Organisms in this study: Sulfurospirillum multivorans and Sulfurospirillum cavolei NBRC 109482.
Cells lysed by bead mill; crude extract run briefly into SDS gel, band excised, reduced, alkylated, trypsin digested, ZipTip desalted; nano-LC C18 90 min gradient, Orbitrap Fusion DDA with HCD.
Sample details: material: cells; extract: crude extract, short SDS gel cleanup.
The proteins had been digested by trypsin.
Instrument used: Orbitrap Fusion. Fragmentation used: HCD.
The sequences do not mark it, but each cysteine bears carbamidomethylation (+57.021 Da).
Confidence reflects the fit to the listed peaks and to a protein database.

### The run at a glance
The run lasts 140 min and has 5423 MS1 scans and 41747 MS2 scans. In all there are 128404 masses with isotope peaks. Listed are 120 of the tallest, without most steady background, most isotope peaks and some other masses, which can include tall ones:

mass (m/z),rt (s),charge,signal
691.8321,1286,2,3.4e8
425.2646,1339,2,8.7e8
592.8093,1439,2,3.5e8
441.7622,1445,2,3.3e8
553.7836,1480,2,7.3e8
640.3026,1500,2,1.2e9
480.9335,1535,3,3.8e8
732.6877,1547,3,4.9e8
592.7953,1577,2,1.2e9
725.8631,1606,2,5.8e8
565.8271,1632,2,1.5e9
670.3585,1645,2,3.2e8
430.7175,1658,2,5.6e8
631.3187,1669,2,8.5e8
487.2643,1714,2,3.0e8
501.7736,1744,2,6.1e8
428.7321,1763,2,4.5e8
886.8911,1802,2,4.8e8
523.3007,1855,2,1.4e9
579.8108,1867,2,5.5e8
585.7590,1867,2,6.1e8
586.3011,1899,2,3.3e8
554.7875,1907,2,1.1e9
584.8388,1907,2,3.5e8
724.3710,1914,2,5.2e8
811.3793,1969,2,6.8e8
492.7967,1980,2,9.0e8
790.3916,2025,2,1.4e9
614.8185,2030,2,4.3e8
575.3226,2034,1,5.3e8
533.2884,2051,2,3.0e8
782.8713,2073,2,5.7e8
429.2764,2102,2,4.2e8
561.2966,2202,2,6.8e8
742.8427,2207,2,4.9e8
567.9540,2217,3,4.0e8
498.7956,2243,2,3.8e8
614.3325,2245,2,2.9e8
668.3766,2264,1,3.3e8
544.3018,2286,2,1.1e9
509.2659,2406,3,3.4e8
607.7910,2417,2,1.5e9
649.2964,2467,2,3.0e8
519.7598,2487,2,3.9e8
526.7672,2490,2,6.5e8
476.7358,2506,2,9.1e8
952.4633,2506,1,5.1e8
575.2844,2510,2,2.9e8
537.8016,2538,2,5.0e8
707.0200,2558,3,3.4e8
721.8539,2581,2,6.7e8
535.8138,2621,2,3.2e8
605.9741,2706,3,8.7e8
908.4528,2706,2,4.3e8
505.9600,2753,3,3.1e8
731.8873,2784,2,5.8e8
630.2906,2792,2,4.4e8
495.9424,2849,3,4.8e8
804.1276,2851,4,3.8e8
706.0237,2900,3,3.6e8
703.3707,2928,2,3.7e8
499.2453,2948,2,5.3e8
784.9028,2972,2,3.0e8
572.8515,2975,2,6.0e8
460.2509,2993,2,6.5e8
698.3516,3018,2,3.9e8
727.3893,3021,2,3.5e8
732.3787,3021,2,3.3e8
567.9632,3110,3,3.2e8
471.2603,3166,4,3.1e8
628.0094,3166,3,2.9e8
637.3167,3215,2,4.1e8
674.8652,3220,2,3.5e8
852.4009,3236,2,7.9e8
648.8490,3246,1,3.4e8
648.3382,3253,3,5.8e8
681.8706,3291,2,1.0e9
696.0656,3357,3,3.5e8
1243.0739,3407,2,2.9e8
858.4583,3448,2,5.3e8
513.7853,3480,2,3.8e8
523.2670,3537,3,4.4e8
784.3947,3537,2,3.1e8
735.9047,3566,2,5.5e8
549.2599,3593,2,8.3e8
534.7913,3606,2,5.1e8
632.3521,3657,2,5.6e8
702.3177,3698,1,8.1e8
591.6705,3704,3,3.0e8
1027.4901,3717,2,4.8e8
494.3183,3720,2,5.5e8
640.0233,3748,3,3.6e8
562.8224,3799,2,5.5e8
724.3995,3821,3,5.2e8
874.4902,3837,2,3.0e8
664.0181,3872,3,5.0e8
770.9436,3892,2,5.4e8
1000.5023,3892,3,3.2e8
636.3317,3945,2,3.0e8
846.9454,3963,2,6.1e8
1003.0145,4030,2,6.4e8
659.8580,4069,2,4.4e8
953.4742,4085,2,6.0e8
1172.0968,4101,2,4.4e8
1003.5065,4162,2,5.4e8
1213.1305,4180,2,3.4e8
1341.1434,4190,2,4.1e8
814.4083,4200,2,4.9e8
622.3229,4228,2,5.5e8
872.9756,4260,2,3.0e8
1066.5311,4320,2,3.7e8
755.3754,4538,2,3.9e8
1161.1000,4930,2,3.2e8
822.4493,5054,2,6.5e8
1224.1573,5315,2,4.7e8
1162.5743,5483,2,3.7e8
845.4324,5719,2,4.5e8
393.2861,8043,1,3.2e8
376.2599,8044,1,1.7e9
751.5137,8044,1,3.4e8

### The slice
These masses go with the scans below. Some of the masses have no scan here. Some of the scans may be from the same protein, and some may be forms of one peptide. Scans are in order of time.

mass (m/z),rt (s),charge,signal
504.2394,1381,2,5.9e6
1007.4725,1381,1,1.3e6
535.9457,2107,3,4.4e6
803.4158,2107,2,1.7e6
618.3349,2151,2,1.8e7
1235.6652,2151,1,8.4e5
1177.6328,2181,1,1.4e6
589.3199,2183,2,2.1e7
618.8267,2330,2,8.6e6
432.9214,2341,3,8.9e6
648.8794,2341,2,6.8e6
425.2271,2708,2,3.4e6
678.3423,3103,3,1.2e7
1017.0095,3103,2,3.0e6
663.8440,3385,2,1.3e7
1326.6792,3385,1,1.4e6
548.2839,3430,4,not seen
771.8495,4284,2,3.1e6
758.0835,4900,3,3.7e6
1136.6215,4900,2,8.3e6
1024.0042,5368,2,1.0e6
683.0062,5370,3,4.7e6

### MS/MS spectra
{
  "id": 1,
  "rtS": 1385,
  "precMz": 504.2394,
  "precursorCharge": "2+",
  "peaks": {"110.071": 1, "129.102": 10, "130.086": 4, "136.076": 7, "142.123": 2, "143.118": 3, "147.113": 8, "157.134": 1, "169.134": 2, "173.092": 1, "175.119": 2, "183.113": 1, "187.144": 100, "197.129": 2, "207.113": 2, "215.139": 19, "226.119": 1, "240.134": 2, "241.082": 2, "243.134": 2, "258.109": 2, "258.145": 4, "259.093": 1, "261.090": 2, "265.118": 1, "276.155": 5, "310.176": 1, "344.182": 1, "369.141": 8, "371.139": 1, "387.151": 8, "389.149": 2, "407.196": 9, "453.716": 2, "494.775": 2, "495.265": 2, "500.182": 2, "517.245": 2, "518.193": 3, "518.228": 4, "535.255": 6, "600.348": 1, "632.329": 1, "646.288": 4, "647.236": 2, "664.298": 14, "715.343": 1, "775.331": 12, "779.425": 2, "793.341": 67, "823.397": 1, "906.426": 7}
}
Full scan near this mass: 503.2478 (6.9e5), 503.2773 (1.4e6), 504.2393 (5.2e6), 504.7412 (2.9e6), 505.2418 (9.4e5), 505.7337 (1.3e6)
Candidates, best first: {"TLEEQMEK": 0.99}
Source protein: Phosphoglucosamine mutase (glmM, A0AA86DYH1)
Ion assignments:
y1-H2O+	129.102
y1-NH3+	130.086
y1+	147.113
a2+	187.144
b2-H2O+	197.129
b2+	215.139
int. EE-H2O	241.082
int. LE	243.134
int. EQ	258.109
y2-H2O+	258.145
int. EE	259.093
int. ME	261.090
y2+	276.155
b3+	344.182
int. EEQ-H2O	369.141
int. EQM-H2O	371.139
int. EEQ	387.151
int. EQM	389.149
y3+	407.196
y7++	453.716
y4-H2O+	517.245
int. EEQM	518.193
y4-NH3+	518.228
y4+	535.255
y5-H2O+	646.288
y5+	664.298
y6-H2O+	775.331
y6+	793.341
y7+	906.426

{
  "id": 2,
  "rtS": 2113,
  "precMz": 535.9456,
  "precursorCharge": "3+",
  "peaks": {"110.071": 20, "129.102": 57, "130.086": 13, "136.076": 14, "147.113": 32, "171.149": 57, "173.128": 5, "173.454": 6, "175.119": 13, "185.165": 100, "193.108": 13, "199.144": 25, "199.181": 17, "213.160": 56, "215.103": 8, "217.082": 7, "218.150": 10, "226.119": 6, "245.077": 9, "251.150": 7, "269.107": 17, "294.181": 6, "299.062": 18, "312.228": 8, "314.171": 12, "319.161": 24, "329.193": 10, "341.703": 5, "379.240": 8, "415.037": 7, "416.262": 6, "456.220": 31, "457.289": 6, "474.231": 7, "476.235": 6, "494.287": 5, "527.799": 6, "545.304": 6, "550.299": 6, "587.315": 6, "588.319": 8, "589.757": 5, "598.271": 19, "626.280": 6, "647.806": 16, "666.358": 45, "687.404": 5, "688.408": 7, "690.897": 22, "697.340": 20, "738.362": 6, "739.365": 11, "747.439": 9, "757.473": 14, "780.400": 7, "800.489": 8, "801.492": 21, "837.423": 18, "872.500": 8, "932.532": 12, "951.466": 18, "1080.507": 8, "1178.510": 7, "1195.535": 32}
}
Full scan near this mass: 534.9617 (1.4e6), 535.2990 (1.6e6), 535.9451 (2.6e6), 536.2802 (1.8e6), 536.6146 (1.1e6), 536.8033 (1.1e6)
Candidates, best first: {"LVVVDENGNPIHGDK": 0.99}
Source protein: Phosphoglucosamine mutase (glmM, A0AA86DYH1)
Ion assignments:
imm H	110.071
y1-H2O+	129.102
y1-NH3+	130.086
y1+	147.113
int. VV-CO	171.149
a2+	185.165
int. VV	199.144
b2+	213.160
int. VD	215.103
int. DE-CO	217.082
int. DE	245.077
int. IH	251.150
b3+	312.228
int. VVD	314.171
y3+	319.161
y4+	456.220
y9++	476.235
y11-NH3++	589.757
y11++	598.271
y12++	647.806
y6+	666.358
y13++	697.340
y14-NH3++	738.362
y7+	780.400
y8+	837.423
y9+	951.466
y10+	1080.507
y11-NH3+	1178.510
y11+	1195.535

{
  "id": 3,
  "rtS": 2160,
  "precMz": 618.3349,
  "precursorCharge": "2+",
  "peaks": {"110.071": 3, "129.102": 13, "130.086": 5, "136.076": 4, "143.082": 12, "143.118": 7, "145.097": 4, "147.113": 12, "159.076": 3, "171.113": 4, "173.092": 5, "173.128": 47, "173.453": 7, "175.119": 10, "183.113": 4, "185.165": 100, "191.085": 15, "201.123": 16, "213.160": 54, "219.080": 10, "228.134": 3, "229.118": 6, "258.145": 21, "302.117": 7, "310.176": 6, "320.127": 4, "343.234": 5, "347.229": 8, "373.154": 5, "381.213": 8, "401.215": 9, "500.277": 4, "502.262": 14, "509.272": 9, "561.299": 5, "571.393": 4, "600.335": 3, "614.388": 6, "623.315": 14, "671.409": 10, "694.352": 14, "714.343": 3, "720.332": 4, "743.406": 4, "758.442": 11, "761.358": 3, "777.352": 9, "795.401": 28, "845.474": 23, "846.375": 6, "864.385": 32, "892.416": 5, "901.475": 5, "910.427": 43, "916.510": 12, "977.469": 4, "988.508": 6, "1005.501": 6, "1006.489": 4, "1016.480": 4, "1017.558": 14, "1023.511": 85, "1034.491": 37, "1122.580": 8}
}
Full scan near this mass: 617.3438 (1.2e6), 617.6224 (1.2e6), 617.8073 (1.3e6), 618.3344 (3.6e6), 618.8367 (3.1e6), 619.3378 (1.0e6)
Candidates, best first: {"IVLDTANGAAYK": 0.99}
Source protein: Phosphoglucosamine mutase (glmM, A0AA86DYH1)
Ion assignments:
y1-H2O+	129.102
y1-NH3+	130.086
imm Y	136.076
int. AA	143.082
int. TA-CO	145.097
y1+	147.113
int. TA	173.092
a2+	185.165
int. LD-CO	201.123
b2+	213.160
int. LD	229.118
y2+	310.176
y3+	381.213
y5+	509.272
y6+	623.315
y7+	694.352
y8+	795.401
y9-H2O+	892.416
y9+	910.427
y10-H2O+	1005.501
y10-NH3+	1006.489
y10+	1023.511
y11+	1122.580

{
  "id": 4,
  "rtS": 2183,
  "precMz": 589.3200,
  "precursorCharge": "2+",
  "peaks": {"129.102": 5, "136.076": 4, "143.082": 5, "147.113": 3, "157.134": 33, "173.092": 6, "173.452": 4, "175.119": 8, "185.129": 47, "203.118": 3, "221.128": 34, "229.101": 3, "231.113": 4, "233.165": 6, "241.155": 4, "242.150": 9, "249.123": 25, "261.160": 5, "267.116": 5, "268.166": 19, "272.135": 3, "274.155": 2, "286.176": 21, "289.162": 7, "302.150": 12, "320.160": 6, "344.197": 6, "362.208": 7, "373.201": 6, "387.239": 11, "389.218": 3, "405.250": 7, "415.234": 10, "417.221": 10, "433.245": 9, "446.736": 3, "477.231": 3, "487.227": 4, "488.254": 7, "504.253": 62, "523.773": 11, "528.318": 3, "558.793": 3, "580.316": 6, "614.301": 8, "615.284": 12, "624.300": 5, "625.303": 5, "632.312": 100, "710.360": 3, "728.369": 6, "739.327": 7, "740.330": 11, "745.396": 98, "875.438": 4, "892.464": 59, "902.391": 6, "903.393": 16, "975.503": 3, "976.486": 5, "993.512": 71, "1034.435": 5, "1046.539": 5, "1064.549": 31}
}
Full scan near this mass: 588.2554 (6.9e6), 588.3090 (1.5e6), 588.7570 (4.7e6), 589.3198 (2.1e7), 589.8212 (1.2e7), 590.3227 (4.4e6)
Candidates, best first: {"IATFLQSQNR": 0.99}
Source protein: Phosphoglucosamine mutase (glmM, A0AA86DYH1)
Ion assignments:
a2+	157.134
int. AT	173.092
y1+	175.119
b2+	185.129
int. TF-CO	221.128
int. TF-H2O	231.113
int. FL-CO	233.165
int. LQ	242.150
int. TF	249.123
int. FL	261.160
b3-H2O+	268.166
y2-NH3+	272.135
b3+	286.176
y2+	289.162
int. ATF-H2O	302.150
int. ATF	320.160
int. TFL-H2O	344.197
int. TFL	362.208
y6++	373.201
int. FLQ	389.218
a4+	405.250
b4-H2O+	415.234
y3+	417.221
b4+	433.245
y7++	446.736
y4-NH3+	487.227
y8-H2O++	488.254
y4+	504.253
y9-H2O++	523.773
b5-H2O+	528.318
p-H2O++	580.316
y5-H2O+	614.301
y5-NH3+	615.284
y5+	632.312
y6-NH3+	728.369
y6+	745.396
y7-NH3+	875.438
y7+	892.464
y8-H2O+	975.503
y8-NH3+	976.486
y8+	993.512
y9-H2O+	1046.539
y9+	1064.549
Likely interfering peptide: AAMYDFSNEK/2 at m/z 588.26, with b2+ 143.082, y1+ 147.113, y4+ 477.231, y5+ 624.300, y6+ 739.327, y7+ 902.391

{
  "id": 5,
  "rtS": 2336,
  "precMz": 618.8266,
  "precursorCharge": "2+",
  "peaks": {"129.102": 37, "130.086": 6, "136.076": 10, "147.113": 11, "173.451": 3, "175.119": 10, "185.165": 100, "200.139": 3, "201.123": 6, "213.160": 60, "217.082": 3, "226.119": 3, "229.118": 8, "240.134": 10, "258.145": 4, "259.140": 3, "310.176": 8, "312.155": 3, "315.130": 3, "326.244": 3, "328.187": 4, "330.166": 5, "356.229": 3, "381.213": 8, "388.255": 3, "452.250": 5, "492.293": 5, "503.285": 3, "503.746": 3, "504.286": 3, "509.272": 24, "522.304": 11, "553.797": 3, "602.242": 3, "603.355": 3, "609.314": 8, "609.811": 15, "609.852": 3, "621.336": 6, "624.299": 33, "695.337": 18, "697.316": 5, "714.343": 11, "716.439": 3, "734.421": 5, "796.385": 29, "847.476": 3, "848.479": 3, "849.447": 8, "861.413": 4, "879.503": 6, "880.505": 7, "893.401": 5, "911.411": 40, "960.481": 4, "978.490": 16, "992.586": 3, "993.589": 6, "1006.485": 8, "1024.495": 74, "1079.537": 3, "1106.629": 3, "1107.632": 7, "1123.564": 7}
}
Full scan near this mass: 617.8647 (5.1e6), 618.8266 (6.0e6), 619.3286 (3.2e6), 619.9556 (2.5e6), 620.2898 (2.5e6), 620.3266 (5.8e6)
Relative to scan 3, the neutral mass is about 0.98 Da heavier. Recurring here: scan 3's b2+, y1+, y2+, y3+ and y5+. Shifted by that mass: that scan's y6+ to 624.299, y7+ to 695.337, y8+ to 796.385, y9+ to 911.411, y10+ to 1024.495.
Candidates, best first: {"IVLDTAN[Deamidated]GAAYK": 0.99}
Source protein: Phosphoglucosamine mutase (glmM, A0AA86DYH1)
Ion assignments:
y1-H2O+	129.102
y1-NH3+	130.086
imm Y	136.076
y1+	147.113
a2+	185.165
int. LD-CO	201.123
b2+	213.160
int. DT	217.082
int. LD	229.118
y2+	310.176
int. LDT-H2O	312.155
int. AN[Deamidated]GA	315.130
b3+	326.244
int. VLD	328.187
int. LDT	330.166
y3+	381.213
y4+	452.250
y10-H2O++	503.746
y5+	509.272
y6+	624.299
y7+	695.337
y8+	796.385
y9-H2O+	893.401
y9+	911.411
y10-H2O+	1006.485
y10+	1024.495
y11+	1123.564

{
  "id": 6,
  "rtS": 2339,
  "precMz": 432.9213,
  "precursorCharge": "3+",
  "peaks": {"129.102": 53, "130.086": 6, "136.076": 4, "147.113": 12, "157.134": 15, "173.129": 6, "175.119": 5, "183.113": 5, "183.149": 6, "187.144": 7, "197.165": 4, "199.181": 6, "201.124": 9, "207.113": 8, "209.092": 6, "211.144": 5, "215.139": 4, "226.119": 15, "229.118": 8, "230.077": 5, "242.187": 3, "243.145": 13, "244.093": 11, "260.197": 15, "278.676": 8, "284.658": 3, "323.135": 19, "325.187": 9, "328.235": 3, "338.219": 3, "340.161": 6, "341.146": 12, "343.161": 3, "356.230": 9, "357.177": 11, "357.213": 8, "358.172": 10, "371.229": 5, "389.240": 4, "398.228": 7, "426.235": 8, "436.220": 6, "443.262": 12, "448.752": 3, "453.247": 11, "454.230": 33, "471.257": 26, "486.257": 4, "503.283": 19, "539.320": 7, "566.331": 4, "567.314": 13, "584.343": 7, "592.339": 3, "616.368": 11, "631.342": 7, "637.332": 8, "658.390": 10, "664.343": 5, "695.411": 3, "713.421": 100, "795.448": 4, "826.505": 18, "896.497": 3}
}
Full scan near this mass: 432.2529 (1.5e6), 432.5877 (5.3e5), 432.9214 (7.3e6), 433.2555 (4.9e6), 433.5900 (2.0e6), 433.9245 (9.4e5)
Candidates, best first: {"IDNKIPLNELK": 0.99}
Source protein: Phosphoglucosamine mutase (glmM, A0AA86DYH1)
Ion assignments:
y1-H2O+	129.102
y1-NH3+	130.086
y1+	147.113
int. IP-CO	183.149
a2+	201.124
int. IP	211.144
b2+	229.118
int. DN	230.077
y2-H2O+	242.187
int. NK	243.145
int. NE	244.093
y2+	260.197
int. PLN	325.187
b3+	343.161
int. NKI	356.230
int. LNE	357.177
y6++	357.213
int. DNK	358.172
y3-H2O+	371.229
y3+	389.240
a4+	443.262
b4-H2O+	453.247
b4-NH3+	454.230
b4+	471.257
y4-NH3+	486.257
y4+	503.283
b5-H2O+	566.331
b5-NH3+	567.314
b5+	584.343
y10++	592.339
y5+	616.368
y6-H2O+	695.411
y6+	713.421
y7+	826.505

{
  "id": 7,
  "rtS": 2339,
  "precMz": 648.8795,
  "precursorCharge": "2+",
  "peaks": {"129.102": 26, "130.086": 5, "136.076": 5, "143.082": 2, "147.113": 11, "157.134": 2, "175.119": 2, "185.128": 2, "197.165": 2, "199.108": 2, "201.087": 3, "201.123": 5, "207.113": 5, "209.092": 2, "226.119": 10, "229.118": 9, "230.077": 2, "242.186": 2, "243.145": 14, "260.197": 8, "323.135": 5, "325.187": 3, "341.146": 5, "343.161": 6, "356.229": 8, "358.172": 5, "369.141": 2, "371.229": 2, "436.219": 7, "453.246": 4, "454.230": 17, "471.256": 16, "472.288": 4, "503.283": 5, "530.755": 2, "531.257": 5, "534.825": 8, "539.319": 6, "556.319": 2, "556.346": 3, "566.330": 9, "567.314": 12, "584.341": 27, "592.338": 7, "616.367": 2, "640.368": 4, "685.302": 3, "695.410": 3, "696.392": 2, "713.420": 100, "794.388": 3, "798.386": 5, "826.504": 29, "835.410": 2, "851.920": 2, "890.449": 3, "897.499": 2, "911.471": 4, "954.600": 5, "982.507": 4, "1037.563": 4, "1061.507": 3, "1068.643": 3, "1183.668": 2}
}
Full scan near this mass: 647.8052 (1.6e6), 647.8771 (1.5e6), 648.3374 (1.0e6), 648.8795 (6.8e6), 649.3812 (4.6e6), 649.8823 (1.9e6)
Same neutral mass as scan 6, in a different charge state and at about the same time. Recurring here: scan 6's b5+, y1+, y2+, y4+, y5+, y6+, y7+ and y10++.
Candidates, best first: {"IDNKIPLNELK": 0.99}
Source protein: Phosphoglucosamine mutase (glmM, A0AA86DYH1)
Ion assignments:
y1-H2O+	129.102
y1-NH3+	130.086
y1+	147.113
a2+	201.123
b2+	229.118
int. DN	230.077
y2-H2O+	242.186
int. NK	243.145
y2+	260.197
int. PLN	325.187
b3+	343.161
int. NKI	356.229
int. DNK	358.172
y3-H2O+	371.229
b4-H2O+	453.246
b4-NH3+	454.230
b4+	471.256
y4+	503.283
y9++	534.825
a5+	556.346
b5-H2O+	566.330
b5-NH3+	567.314
b5+	584.341
y10++	592.338
y5+	616.367
p-NH3++	640.368
y6-H2O+	695.410
y6-NH3+	696.392
y6+	713.420
y7+	826.504
y8+	954.600
b9+	1037.563
y9+	1068.643
y10+	1183.668

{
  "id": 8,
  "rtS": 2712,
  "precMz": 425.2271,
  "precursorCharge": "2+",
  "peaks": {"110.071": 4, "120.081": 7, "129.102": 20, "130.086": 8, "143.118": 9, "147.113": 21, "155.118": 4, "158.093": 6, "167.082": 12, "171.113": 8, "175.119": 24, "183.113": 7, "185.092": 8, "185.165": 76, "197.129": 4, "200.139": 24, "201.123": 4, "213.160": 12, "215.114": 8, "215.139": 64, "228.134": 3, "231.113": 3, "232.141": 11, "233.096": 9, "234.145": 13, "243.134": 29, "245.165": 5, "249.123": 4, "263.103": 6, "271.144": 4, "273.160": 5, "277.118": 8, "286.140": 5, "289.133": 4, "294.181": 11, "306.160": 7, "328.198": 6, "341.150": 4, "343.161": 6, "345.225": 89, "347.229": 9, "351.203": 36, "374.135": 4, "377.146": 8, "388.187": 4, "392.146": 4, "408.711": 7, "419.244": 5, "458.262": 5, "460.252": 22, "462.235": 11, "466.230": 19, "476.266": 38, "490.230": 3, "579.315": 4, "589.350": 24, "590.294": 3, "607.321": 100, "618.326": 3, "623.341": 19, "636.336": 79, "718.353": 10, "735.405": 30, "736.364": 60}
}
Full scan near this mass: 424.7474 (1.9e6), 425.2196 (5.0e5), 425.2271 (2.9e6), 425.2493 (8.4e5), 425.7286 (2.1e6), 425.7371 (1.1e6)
Candidates, best first: {"IEFDIGR": 0.99}
Source protein: Phosphoglucosamine mutase (glmM, A0AA86DYH1)
Ion assignments:
imm F	120.081
int. IG-CO	143.118
y1-NH3+	158.093
int. IG	171.113
y1+	175.119
y2-NH3+	215.114
a2+	215.139
y2+	232.141
b2+	243.134
int. EF-CO	249.123
int. FD	263.103
int. EF	277.118
int. DIG	286.140
y3-NH3+	328.198
y3+	345.225
int. EFD-H2O	374.135
int. EFD	392.146
y4+	460.252
y5-NH3+	590.294
y5+	607.321
y6-H2O+	718.353
y6+	736.364

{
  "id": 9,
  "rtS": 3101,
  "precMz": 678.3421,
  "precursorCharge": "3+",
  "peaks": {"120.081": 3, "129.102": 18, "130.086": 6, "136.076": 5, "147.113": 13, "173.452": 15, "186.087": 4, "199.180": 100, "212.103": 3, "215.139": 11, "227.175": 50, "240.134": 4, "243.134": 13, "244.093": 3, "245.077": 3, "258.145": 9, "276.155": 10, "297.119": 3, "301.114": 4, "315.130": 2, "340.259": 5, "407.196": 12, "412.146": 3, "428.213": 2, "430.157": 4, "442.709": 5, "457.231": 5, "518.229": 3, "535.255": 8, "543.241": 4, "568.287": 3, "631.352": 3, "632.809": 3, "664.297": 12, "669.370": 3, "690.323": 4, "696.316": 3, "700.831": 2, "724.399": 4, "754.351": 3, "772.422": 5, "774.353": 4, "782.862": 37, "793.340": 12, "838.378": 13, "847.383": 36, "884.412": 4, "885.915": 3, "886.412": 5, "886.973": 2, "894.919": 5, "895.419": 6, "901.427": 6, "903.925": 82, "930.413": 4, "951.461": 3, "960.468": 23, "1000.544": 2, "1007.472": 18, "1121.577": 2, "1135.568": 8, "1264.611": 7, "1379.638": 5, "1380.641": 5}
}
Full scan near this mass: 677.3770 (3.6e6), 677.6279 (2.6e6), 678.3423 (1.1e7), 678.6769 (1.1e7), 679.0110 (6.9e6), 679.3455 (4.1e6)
Against scan 1, this peptide measures about 1025.54 Da heavier. Recurring here: that scan's y1+, y2+, y3+, y4+, y5+ and y6+.
Candidates, best first: {"ILLEGQDEKTLEEQMEK": 0.99}
Source protein: Phosphoglucosamine mutase (glmM, A0AA86DYH1)
Ion assignments:
y1-H2O+	129.102
y1-NH3+	130.086
y1+	147.113
int. GQ	186.087
a2+	199.180
int. TL	215.139
b2+	227.175
int. LE	243.134
int. QD	244.093
int. DE	245.077
y2-H2O+	258.145
y2+	276.155
int. EGQ-H2O	297.119
int. GQD	301.114
int. EGQ	315.130
b3+	340.259
y3+	407.196
int. LEGQ	428.213
int. EGQD	430.157
y4-NH3+	518.229
y4+	535.255
y9++	568.287
y10++	632.809
y5+	664.297
y11++	690.323
y12++	754.351
y13-NH3++	774.353
y13++	782.862
y6+	793.340
y14-H2O++	838.378
y14++	847.383
y15-H2O++	894.919
y15-NH3++	895.419
y15++	903.925
y16-H2O++	951.461
y16++	960.468
y8+	1007.472
y9+	1135.568
y10+	1264.611
y11+	1379.638
y11+ isotope	1380.641

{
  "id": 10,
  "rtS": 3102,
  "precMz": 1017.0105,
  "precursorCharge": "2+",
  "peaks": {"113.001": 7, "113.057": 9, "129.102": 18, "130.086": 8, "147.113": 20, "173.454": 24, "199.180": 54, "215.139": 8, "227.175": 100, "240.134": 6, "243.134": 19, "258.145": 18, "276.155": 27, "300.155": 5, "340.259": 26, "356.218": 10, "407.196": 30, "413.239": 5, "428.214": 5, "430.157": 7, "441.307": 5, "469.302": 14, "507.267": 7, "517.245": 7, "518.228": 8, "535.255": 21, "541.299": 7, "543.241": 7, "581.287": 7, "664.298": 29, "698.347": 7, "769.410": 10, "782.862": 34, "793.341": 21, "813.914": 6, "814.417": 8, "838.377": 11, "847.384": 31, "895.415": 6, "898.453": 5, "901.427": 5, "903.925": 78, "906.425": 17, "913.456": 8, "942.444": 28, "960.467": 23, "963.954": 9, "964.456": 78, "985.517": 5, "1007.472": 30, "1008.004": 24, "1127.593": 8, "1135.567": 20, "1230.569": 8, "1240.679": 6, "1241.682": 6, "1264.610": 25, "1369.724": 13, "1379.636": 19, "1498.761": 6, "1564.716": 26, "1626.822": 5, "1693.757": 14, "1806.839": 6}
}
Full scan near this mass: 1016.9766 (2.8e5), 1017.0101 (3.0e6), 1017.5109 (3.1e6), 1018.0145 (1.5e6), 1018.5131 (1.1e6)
Same neutral mass as scan 9, at another charge and at about the same time. Shared peaks include scan 9's y8+, y9+, y10+, y11+, y13++, y14++, y15++ and y16++.
Candidates, best first: {"ILLEGQDEKTLEEQMEK": 0.99}
Source protein: Phosphoglucosamine mutase (glmM, A0AA86DYH1)
Ion assignments:
y1-H2O+	129.102
y1-NH3+	130.086
y1+	147.113
a2+	199.180
int. TL	215.139
b2+	227.175
int. LE	243.134
y2-H2O+	258.145
y2+	276.155
int. LEG	300.155
b3+	340.259
int. LLE	356.218
y3+	407.196
int. LLEG	413.239
int. LEGQ	428.214
int. EGQD	430.157
a4+	441.307
b4+	469.302
y4-H2O+	517.245
y4-NH3+	518.228
y4+	535.255
y5+	664.298
b7+	769.410
y13++	782.862
y6+	793.341
b14++	813.914
b14++ isotope	814.417
y14-H2O++	838.377
y14++	847.384
y15-NH3++	895.415
b8+	898.453
y15++	903.925
y7+	906.425
y16++	960.467
y8+	1007.472
p-H2O++	1008.004
b10+	1127.593
y9+	1135.567
b11+	1240.679
b11+ isotope	1241.682
y10+	1264.610
b12+	1369.724
y11+	1379.636
b13+	1498.761
y13+	1564.716
b14+	1626.822
y14+	1693.757
y15+	1806.839

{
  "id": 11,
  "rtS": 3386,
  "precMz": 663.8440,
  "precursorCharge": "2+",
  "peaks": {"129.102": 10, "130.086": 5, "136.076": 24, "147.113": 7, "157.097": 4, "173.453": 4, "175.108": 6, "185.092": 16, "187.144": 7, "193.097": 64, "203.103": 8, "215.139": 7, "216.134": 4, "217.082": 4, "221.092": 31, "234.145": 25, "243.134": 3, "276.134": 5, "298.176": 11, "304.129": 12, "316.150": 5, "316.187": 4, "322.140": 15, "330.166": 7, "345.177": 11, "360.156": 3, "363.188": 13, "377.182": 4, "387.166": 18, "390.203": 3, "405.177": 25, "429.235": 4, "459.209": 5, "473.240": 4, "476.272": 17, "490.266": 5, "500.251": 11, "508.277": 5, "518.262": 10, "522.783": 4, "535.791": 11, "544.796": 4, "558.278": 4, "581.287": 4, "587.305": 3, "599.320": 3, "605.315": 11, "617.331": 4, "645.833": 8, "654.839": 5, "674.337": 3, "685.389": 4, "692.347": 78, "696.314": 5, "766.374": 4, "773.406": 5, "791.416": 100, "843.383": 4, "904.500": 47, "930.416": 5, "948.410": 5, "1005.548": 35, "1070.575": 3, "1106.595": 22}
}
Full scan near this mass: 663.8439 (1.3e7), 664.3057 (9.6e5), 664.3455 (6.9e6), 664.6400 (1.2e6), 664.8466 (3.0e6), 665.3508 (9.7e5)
Candidates, best first: {"GYTTLVSELESK": 0.99}
Source protein: Phosphoglucosamine mutase (glmM, A0AA86DYH1)
Ion assignments:
y1-H2O+	129.102
y1-NH3+	130.086
imm Y	136.076
y1+	147.113
int. TT-CO	175.108
int. TT-H2O	185.092
int. TL-CO	187.144
a2+	193.097
int. TT	203.103
int. TL	215.139
y2-H2O+	216.134
int. SE	217.082
b2+	221.092
y2+	234.145
int. EL	243.134
int. TTL-H2O	298.176
b3-H2O+	304.129
int. VSE	316.150
int. TTL	316.187
b3+	322.140
int. SEL	330.166
y3-H2O+	345.177
y3+	363.188
b4-H2O+	405.177
int. LVSE	429.235
int. SELE	459.209
y4+	476.272
b5-H2O+	518.262
y10-H2O++	544.796
y5-H2O+	587.305
y5+	605.315
b6-H2O+	617.331
p-H2O++	654.839
y6-H2O+	674.337
y6+	692.347
y7-H2O+	773.406
y7+	791.416
y8+	904.500
y9+	1005.548
y10+	1106.595

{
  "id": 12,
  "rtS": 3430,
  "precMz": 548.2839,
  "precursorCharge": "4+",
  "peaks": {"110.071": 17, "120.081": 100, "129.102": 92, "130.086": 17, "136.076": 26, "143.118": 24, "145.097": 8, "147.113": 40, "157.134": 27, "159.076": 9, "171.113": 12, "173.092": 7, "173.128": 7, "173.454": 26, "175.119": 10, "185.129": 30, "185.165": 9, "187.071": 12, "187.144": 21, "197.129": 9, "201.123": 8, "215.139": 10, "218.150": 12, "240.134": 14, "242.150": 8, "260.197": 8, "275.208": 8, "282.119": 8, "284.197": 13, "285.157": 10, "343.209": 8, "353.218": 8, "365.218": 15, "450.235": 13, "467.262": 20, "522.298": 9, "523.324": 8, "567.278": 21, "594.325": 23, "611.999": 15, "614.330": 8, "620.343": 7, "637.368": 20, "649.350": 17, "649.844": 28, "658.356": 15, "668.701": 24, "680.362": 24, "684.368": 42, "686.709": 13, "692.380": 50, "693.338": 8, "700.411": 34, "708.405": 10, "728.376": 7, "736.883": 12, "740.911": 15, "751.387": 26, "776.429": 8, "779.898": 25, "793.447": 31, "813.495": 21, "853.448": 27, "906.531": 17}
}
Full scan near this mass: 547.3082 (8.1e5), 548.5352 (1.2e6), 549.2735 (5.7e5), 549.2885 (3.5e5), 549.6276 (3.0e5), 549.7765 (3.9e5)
Candidates, best first: {"EKINFGGEQSGHIILSDFAK": 0.99}
Source protein: Phosphoglucosamine mutase (glmM, A0AA86DYH1)
Ion assignments:
imm H	110.071
imm F	120.081
y1-H2O+	129.102
y1-NH3+	130.086
y1+	147.113
int. GE-CO	159.076
int. GE	187.071
y2-NH3+	201.123
y2+	218.150
b2-H2O+	240.134
int. SGH	282.119
b3-H2O+	353.218
y3+	365.218
b4-H2O+	467.262
y9++	522.298
y5+	567.278
y11++	594.325
b5-H2O+	614.330
y12-H2O++	649.350
y12-NH3++	649.844
y12++	658.356
y6+	680.362
b7-H2O+	728.376
y14++	751.387
y15++	779.898
y7+	793.447
y8+	906.531

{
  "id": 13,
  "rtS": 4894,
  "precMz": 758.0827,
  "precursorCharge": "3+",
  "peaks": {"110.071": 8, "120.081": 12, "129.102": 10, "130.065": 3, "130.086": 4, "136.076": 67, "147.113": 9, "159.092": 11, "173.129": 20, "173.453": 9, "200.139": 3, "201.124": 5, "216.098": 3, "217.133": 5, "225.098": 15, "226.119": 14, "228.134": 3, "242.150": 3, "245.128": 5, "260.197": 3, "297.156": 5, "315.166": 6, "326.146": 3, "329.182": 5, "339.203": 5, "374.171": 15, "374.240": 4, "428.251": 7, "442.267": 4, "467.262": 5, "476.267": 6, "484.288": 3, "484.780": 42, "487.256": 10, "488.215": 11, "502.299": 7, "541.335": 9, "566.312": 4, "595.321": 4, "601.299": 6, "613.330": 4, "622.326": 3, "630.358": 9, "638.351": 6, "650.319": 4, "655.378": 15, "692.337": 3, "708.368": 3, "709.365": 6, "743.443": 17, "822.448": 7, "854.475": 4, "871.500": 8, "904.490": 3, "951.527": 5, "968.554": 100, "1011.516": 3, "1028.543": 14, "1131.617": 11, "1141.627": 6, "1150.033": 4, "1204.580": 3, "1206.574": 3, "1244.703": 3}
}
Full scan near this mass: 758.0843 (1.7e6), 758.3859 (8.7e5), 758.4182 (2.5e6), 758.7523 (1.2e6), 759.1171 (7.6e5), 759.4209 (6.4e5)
Candidates, best first: {"VSQLLNPFELYPQLQQNIK": 0.99}
Source protein: Phosphoglucosamine mutase (glmM, A0AA86DYH1)
Ion assignments:
imm F	120.081
y1-H2O+	129.102
y1-NH3+	130.086
imm Y	136.076
y1+	147.113
int. LN-CO	200.139
int. SQ	216.098
int. PF-CO	217.133
int. PQ	226.119
int. LN	228.134
int. QL	242.150
int. PF	245.128
y2+	260.197
b3-H2O+	297.156
b3+	315.166
int. SQL	329.182
int. PQL	339.203
int. PFE	374.171
y3+	374.240
b4+	428.251
int. SQLL	442.267
int. PQLQ	467.262
y8-NH3++	476.267
y4-H2O+	484.288
y8++	484.780
int. PFEL	487.256
int. NPFE	488.215
y4+	502.299
b5+	541.335
y9++	566.312
int. PQLQQ	595.321
y5-NH3+	613.330
y5+	630.358
b6-NH3+	638.351
int. PFELY	650.319
b6+	655.378
int. PQLQQN	709.365
y6+	743.443
y7-NH3+	854.475
y7+	871.500
y8-NH3+	951.527
y8+	968.554
b9-NH3+	1011.516
b9+	1028.543
y9+	1131.617
b10+	1141.627
y10+	1244.703

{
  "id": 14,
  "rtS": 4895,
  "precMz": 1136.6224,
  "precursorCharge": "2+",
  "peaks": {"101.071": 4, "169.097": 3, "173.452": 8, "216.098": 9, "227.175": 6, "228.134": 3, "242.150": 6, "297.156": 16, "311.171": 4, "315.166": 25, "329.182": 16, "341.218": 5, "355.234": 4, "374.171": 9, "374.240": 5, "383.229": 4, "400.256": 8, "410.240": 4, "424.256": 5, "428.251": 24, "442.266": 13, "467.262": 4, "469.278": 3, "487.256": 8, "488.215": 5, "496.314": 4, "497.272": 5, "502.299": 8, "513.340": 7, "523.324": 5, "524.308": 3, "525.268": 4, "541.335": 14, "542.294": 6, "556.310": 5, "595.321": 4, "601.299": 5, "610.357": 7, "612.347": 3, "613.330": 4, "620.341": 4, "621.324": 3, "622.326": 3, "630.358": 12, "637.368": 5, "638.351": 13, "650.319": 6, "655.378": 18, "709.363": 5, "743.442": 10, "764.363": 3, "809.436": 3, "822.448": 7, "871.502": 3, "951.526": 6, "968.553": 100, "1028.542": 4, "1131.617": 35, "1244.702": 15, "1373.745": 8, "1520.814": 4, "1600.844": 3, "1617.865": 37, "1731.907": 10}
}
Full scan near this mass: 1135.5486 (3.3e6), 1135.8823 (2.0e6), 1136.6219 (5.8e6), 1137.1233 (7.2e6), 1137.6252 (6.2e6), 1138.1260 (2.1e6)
The same neutral mass as scan 13, in a different charge state and at about the same time. The peaks in common include scan 13's y3+, y4+, y5+, y6+, y7+, y8+, y9+ and y10+.
Candidates, best first: {"VSQLLNPFELYPQLQQNIK": 0.99}
Source protein: Phosphoglucosamine mutase (glmM, A0AA86DYH1)
Ion assignments:
imm Q	101.071
b2-H2O+	169.097
int. SQ	216.098
int. LL	227.175
int. LN	228.134
int. QL	242.150
b3-H2O+	297.156
int. SQL-H2O	311.171
b3+	315.166
int. SQL	329.182
int. LLN	341.218
int. QLL	355.234
int. PFE	374.171
y3+	374.240
a4+	400.256
b4-H2O+	410.240
b4+	428.251
int. SQLL	442.266
int. PQLQ	467.262
int. QLLN	469.278
int. PFEL	487.256
int. NPFE	488.215
y4+	502.299
a5+	513.340
b5-H2O+	523.324
b5-NH3+	524.308
b5+	541.335
int. PQLQQ	595.321
y5-NH3+	613.330
y5+	630.358
b6-H2O+	637.368
b6-NH3+	638.351
int. PFELY	650.319
b6+	655.378
int. PQLQQN	709.363
y6+	743.442
y13++	809.436
y7+	871.502
y8-NH3+	951.526
y8+	968.553
b9+	1028.542
y9+	1131.617
y10+	1244.702
y11+	1373.745
y12+	1520.814
y13-NH3+	1600.844
y13+	1617.865
y14+	1731.907

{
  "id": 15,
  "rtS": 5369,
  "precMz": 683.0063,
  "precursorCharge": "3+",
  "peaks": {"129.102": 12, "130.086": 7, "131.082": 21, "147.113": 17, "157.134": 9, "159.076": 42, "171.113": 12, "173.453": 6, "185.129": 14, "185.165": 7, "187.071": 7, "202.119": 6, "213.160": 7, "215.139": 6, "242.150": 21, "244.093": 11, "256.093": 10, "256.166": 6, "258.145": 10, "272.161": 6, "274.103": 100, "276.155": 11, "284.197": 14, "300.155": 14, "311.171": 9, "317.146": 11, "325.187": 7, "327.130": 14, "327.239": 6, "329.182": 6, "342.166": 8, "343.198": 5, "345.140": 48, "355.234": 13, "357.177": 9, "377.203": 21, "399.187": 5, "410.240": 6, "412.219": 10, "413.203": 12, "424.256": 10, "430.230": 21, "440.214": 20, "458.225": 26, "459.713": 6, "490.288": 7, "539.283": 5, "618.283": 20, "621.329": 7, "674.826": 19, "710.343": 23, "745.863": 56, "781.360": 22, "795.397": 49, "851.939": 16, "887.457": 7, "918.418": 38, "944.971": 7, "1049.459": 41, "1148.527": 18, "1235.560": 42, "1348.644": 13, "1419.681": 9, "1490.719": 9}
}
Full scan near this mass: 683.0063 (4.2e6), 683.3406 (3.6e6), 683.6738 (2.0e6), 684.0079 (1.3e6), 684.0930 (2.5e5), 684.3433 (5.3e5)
Candidates, best first: {"TGDALVAALSVMHCMLTEK": 0.99}
Source protein: Phosphoglucosamine mutase (glmM, A0AA86DYH1)
Ion assignments:
y1-H2O+	129.102
y1-NH3+	130.086
a2+	131.082
y1+	147.113
int. AL-CO	157.134
b2+	159.076
int. VA	171.113
int. AL	185.129
int. LV-CO	185.165
int. DA	187.071
int. LV	213.160
int. LT	215.139
int. VAA	242.150
int. GDA	244.093
b3-H2O+	256.093
int. AAL	256.166
y2-H2O+	258.145
int. ALS	272.161
b3+	274.103
y2+	276.155
int. ALV	284.197
int. DAL	300.155
y5++	311.171
a4+	317.146
b4-H2O+	327.130
int. AALS	343.198
b4+	345.140
int. ALVA	355.234
int. GDAL	357.177
y3+	377.203
a5+	430.230
b5-H2O+	440.214
b5+	458.225
y7++	459.713
y4+	490.288
b6-H2O+	539.283
y10++	618.283
y5+	621.329
y11++	674.826
y12++	710.343
y13++	745.863
y6+	781.360
y14++	795.397
y15++	851.939
y16++	887.457
y7+	918.418
y17++	944.971
y8+	1049.459
y9+	1148.527
y10+	1235.560
y11+	1348.644
y12+	1419.681
y13+	1490.719

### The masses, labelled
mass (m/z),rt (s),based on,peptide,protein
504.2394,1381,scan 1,TLEEQMEK,glmM
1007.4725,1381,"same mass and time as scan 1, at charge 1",TLEEQMEK,glmM
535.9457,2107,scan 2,LVVVDENGNPIHGDK,glmM
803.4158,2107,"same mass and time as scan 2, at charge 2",LVVVDENGNPIHGDK,glmM
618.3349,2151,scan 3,IVLDTANGAAYK,glmM
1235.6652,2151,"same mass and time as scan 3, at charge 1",IVLDTANGAAYK,glmM
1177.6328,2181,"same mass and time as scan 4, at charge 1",IATFLQSQNR,glmM
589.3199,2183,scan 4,IATFLQSQNR,glmM
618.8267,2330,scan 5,IVLDTAN[Deamidated]GAAYK,glmM
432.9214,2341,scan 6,IDNKIPLNELK,glmM
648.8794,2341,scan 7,IDNKIPLNELK,glmM
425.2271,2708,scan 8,IEFDIGR,glmM
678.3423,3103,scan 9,ILLEGQDEKTLEEQMEK,glmM
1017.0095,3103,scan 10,ILLEGQDEKTLEEQMEK,glmM
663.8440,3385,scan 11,GYTTLVSELESK,glmM
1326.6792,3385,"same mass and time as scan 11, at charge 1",GYTTLVSELESK,glmM
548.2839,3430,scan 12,EKINFGGEQSGHIILSDFAK,glmM
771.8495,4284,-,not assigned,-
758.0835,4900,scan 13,VSQLLNPFELYPQLQQNIK,glmM
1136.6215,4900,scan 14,VSQLLNPFELYPQLQQNIK,glmM
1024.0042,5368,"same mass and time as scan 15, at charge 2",TGDALVAALSVMHCMLTEK,glmM
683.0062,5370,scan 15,TGDALVAALSVMHCMLTEK,glmM

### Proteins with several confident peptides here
- Scans 1, 2, 3, 4, 5, 6, 7, 8, 9, 10, 11, 12, 13, 14 and 15: 11 peptides of Phosphoglucosamine mutase (glmM, A0AA86DYH1). These scans cover residues 159-165, 195-206, 265-279, 284-293, 337-375, 378-419 and 436-452 of its 463 residues.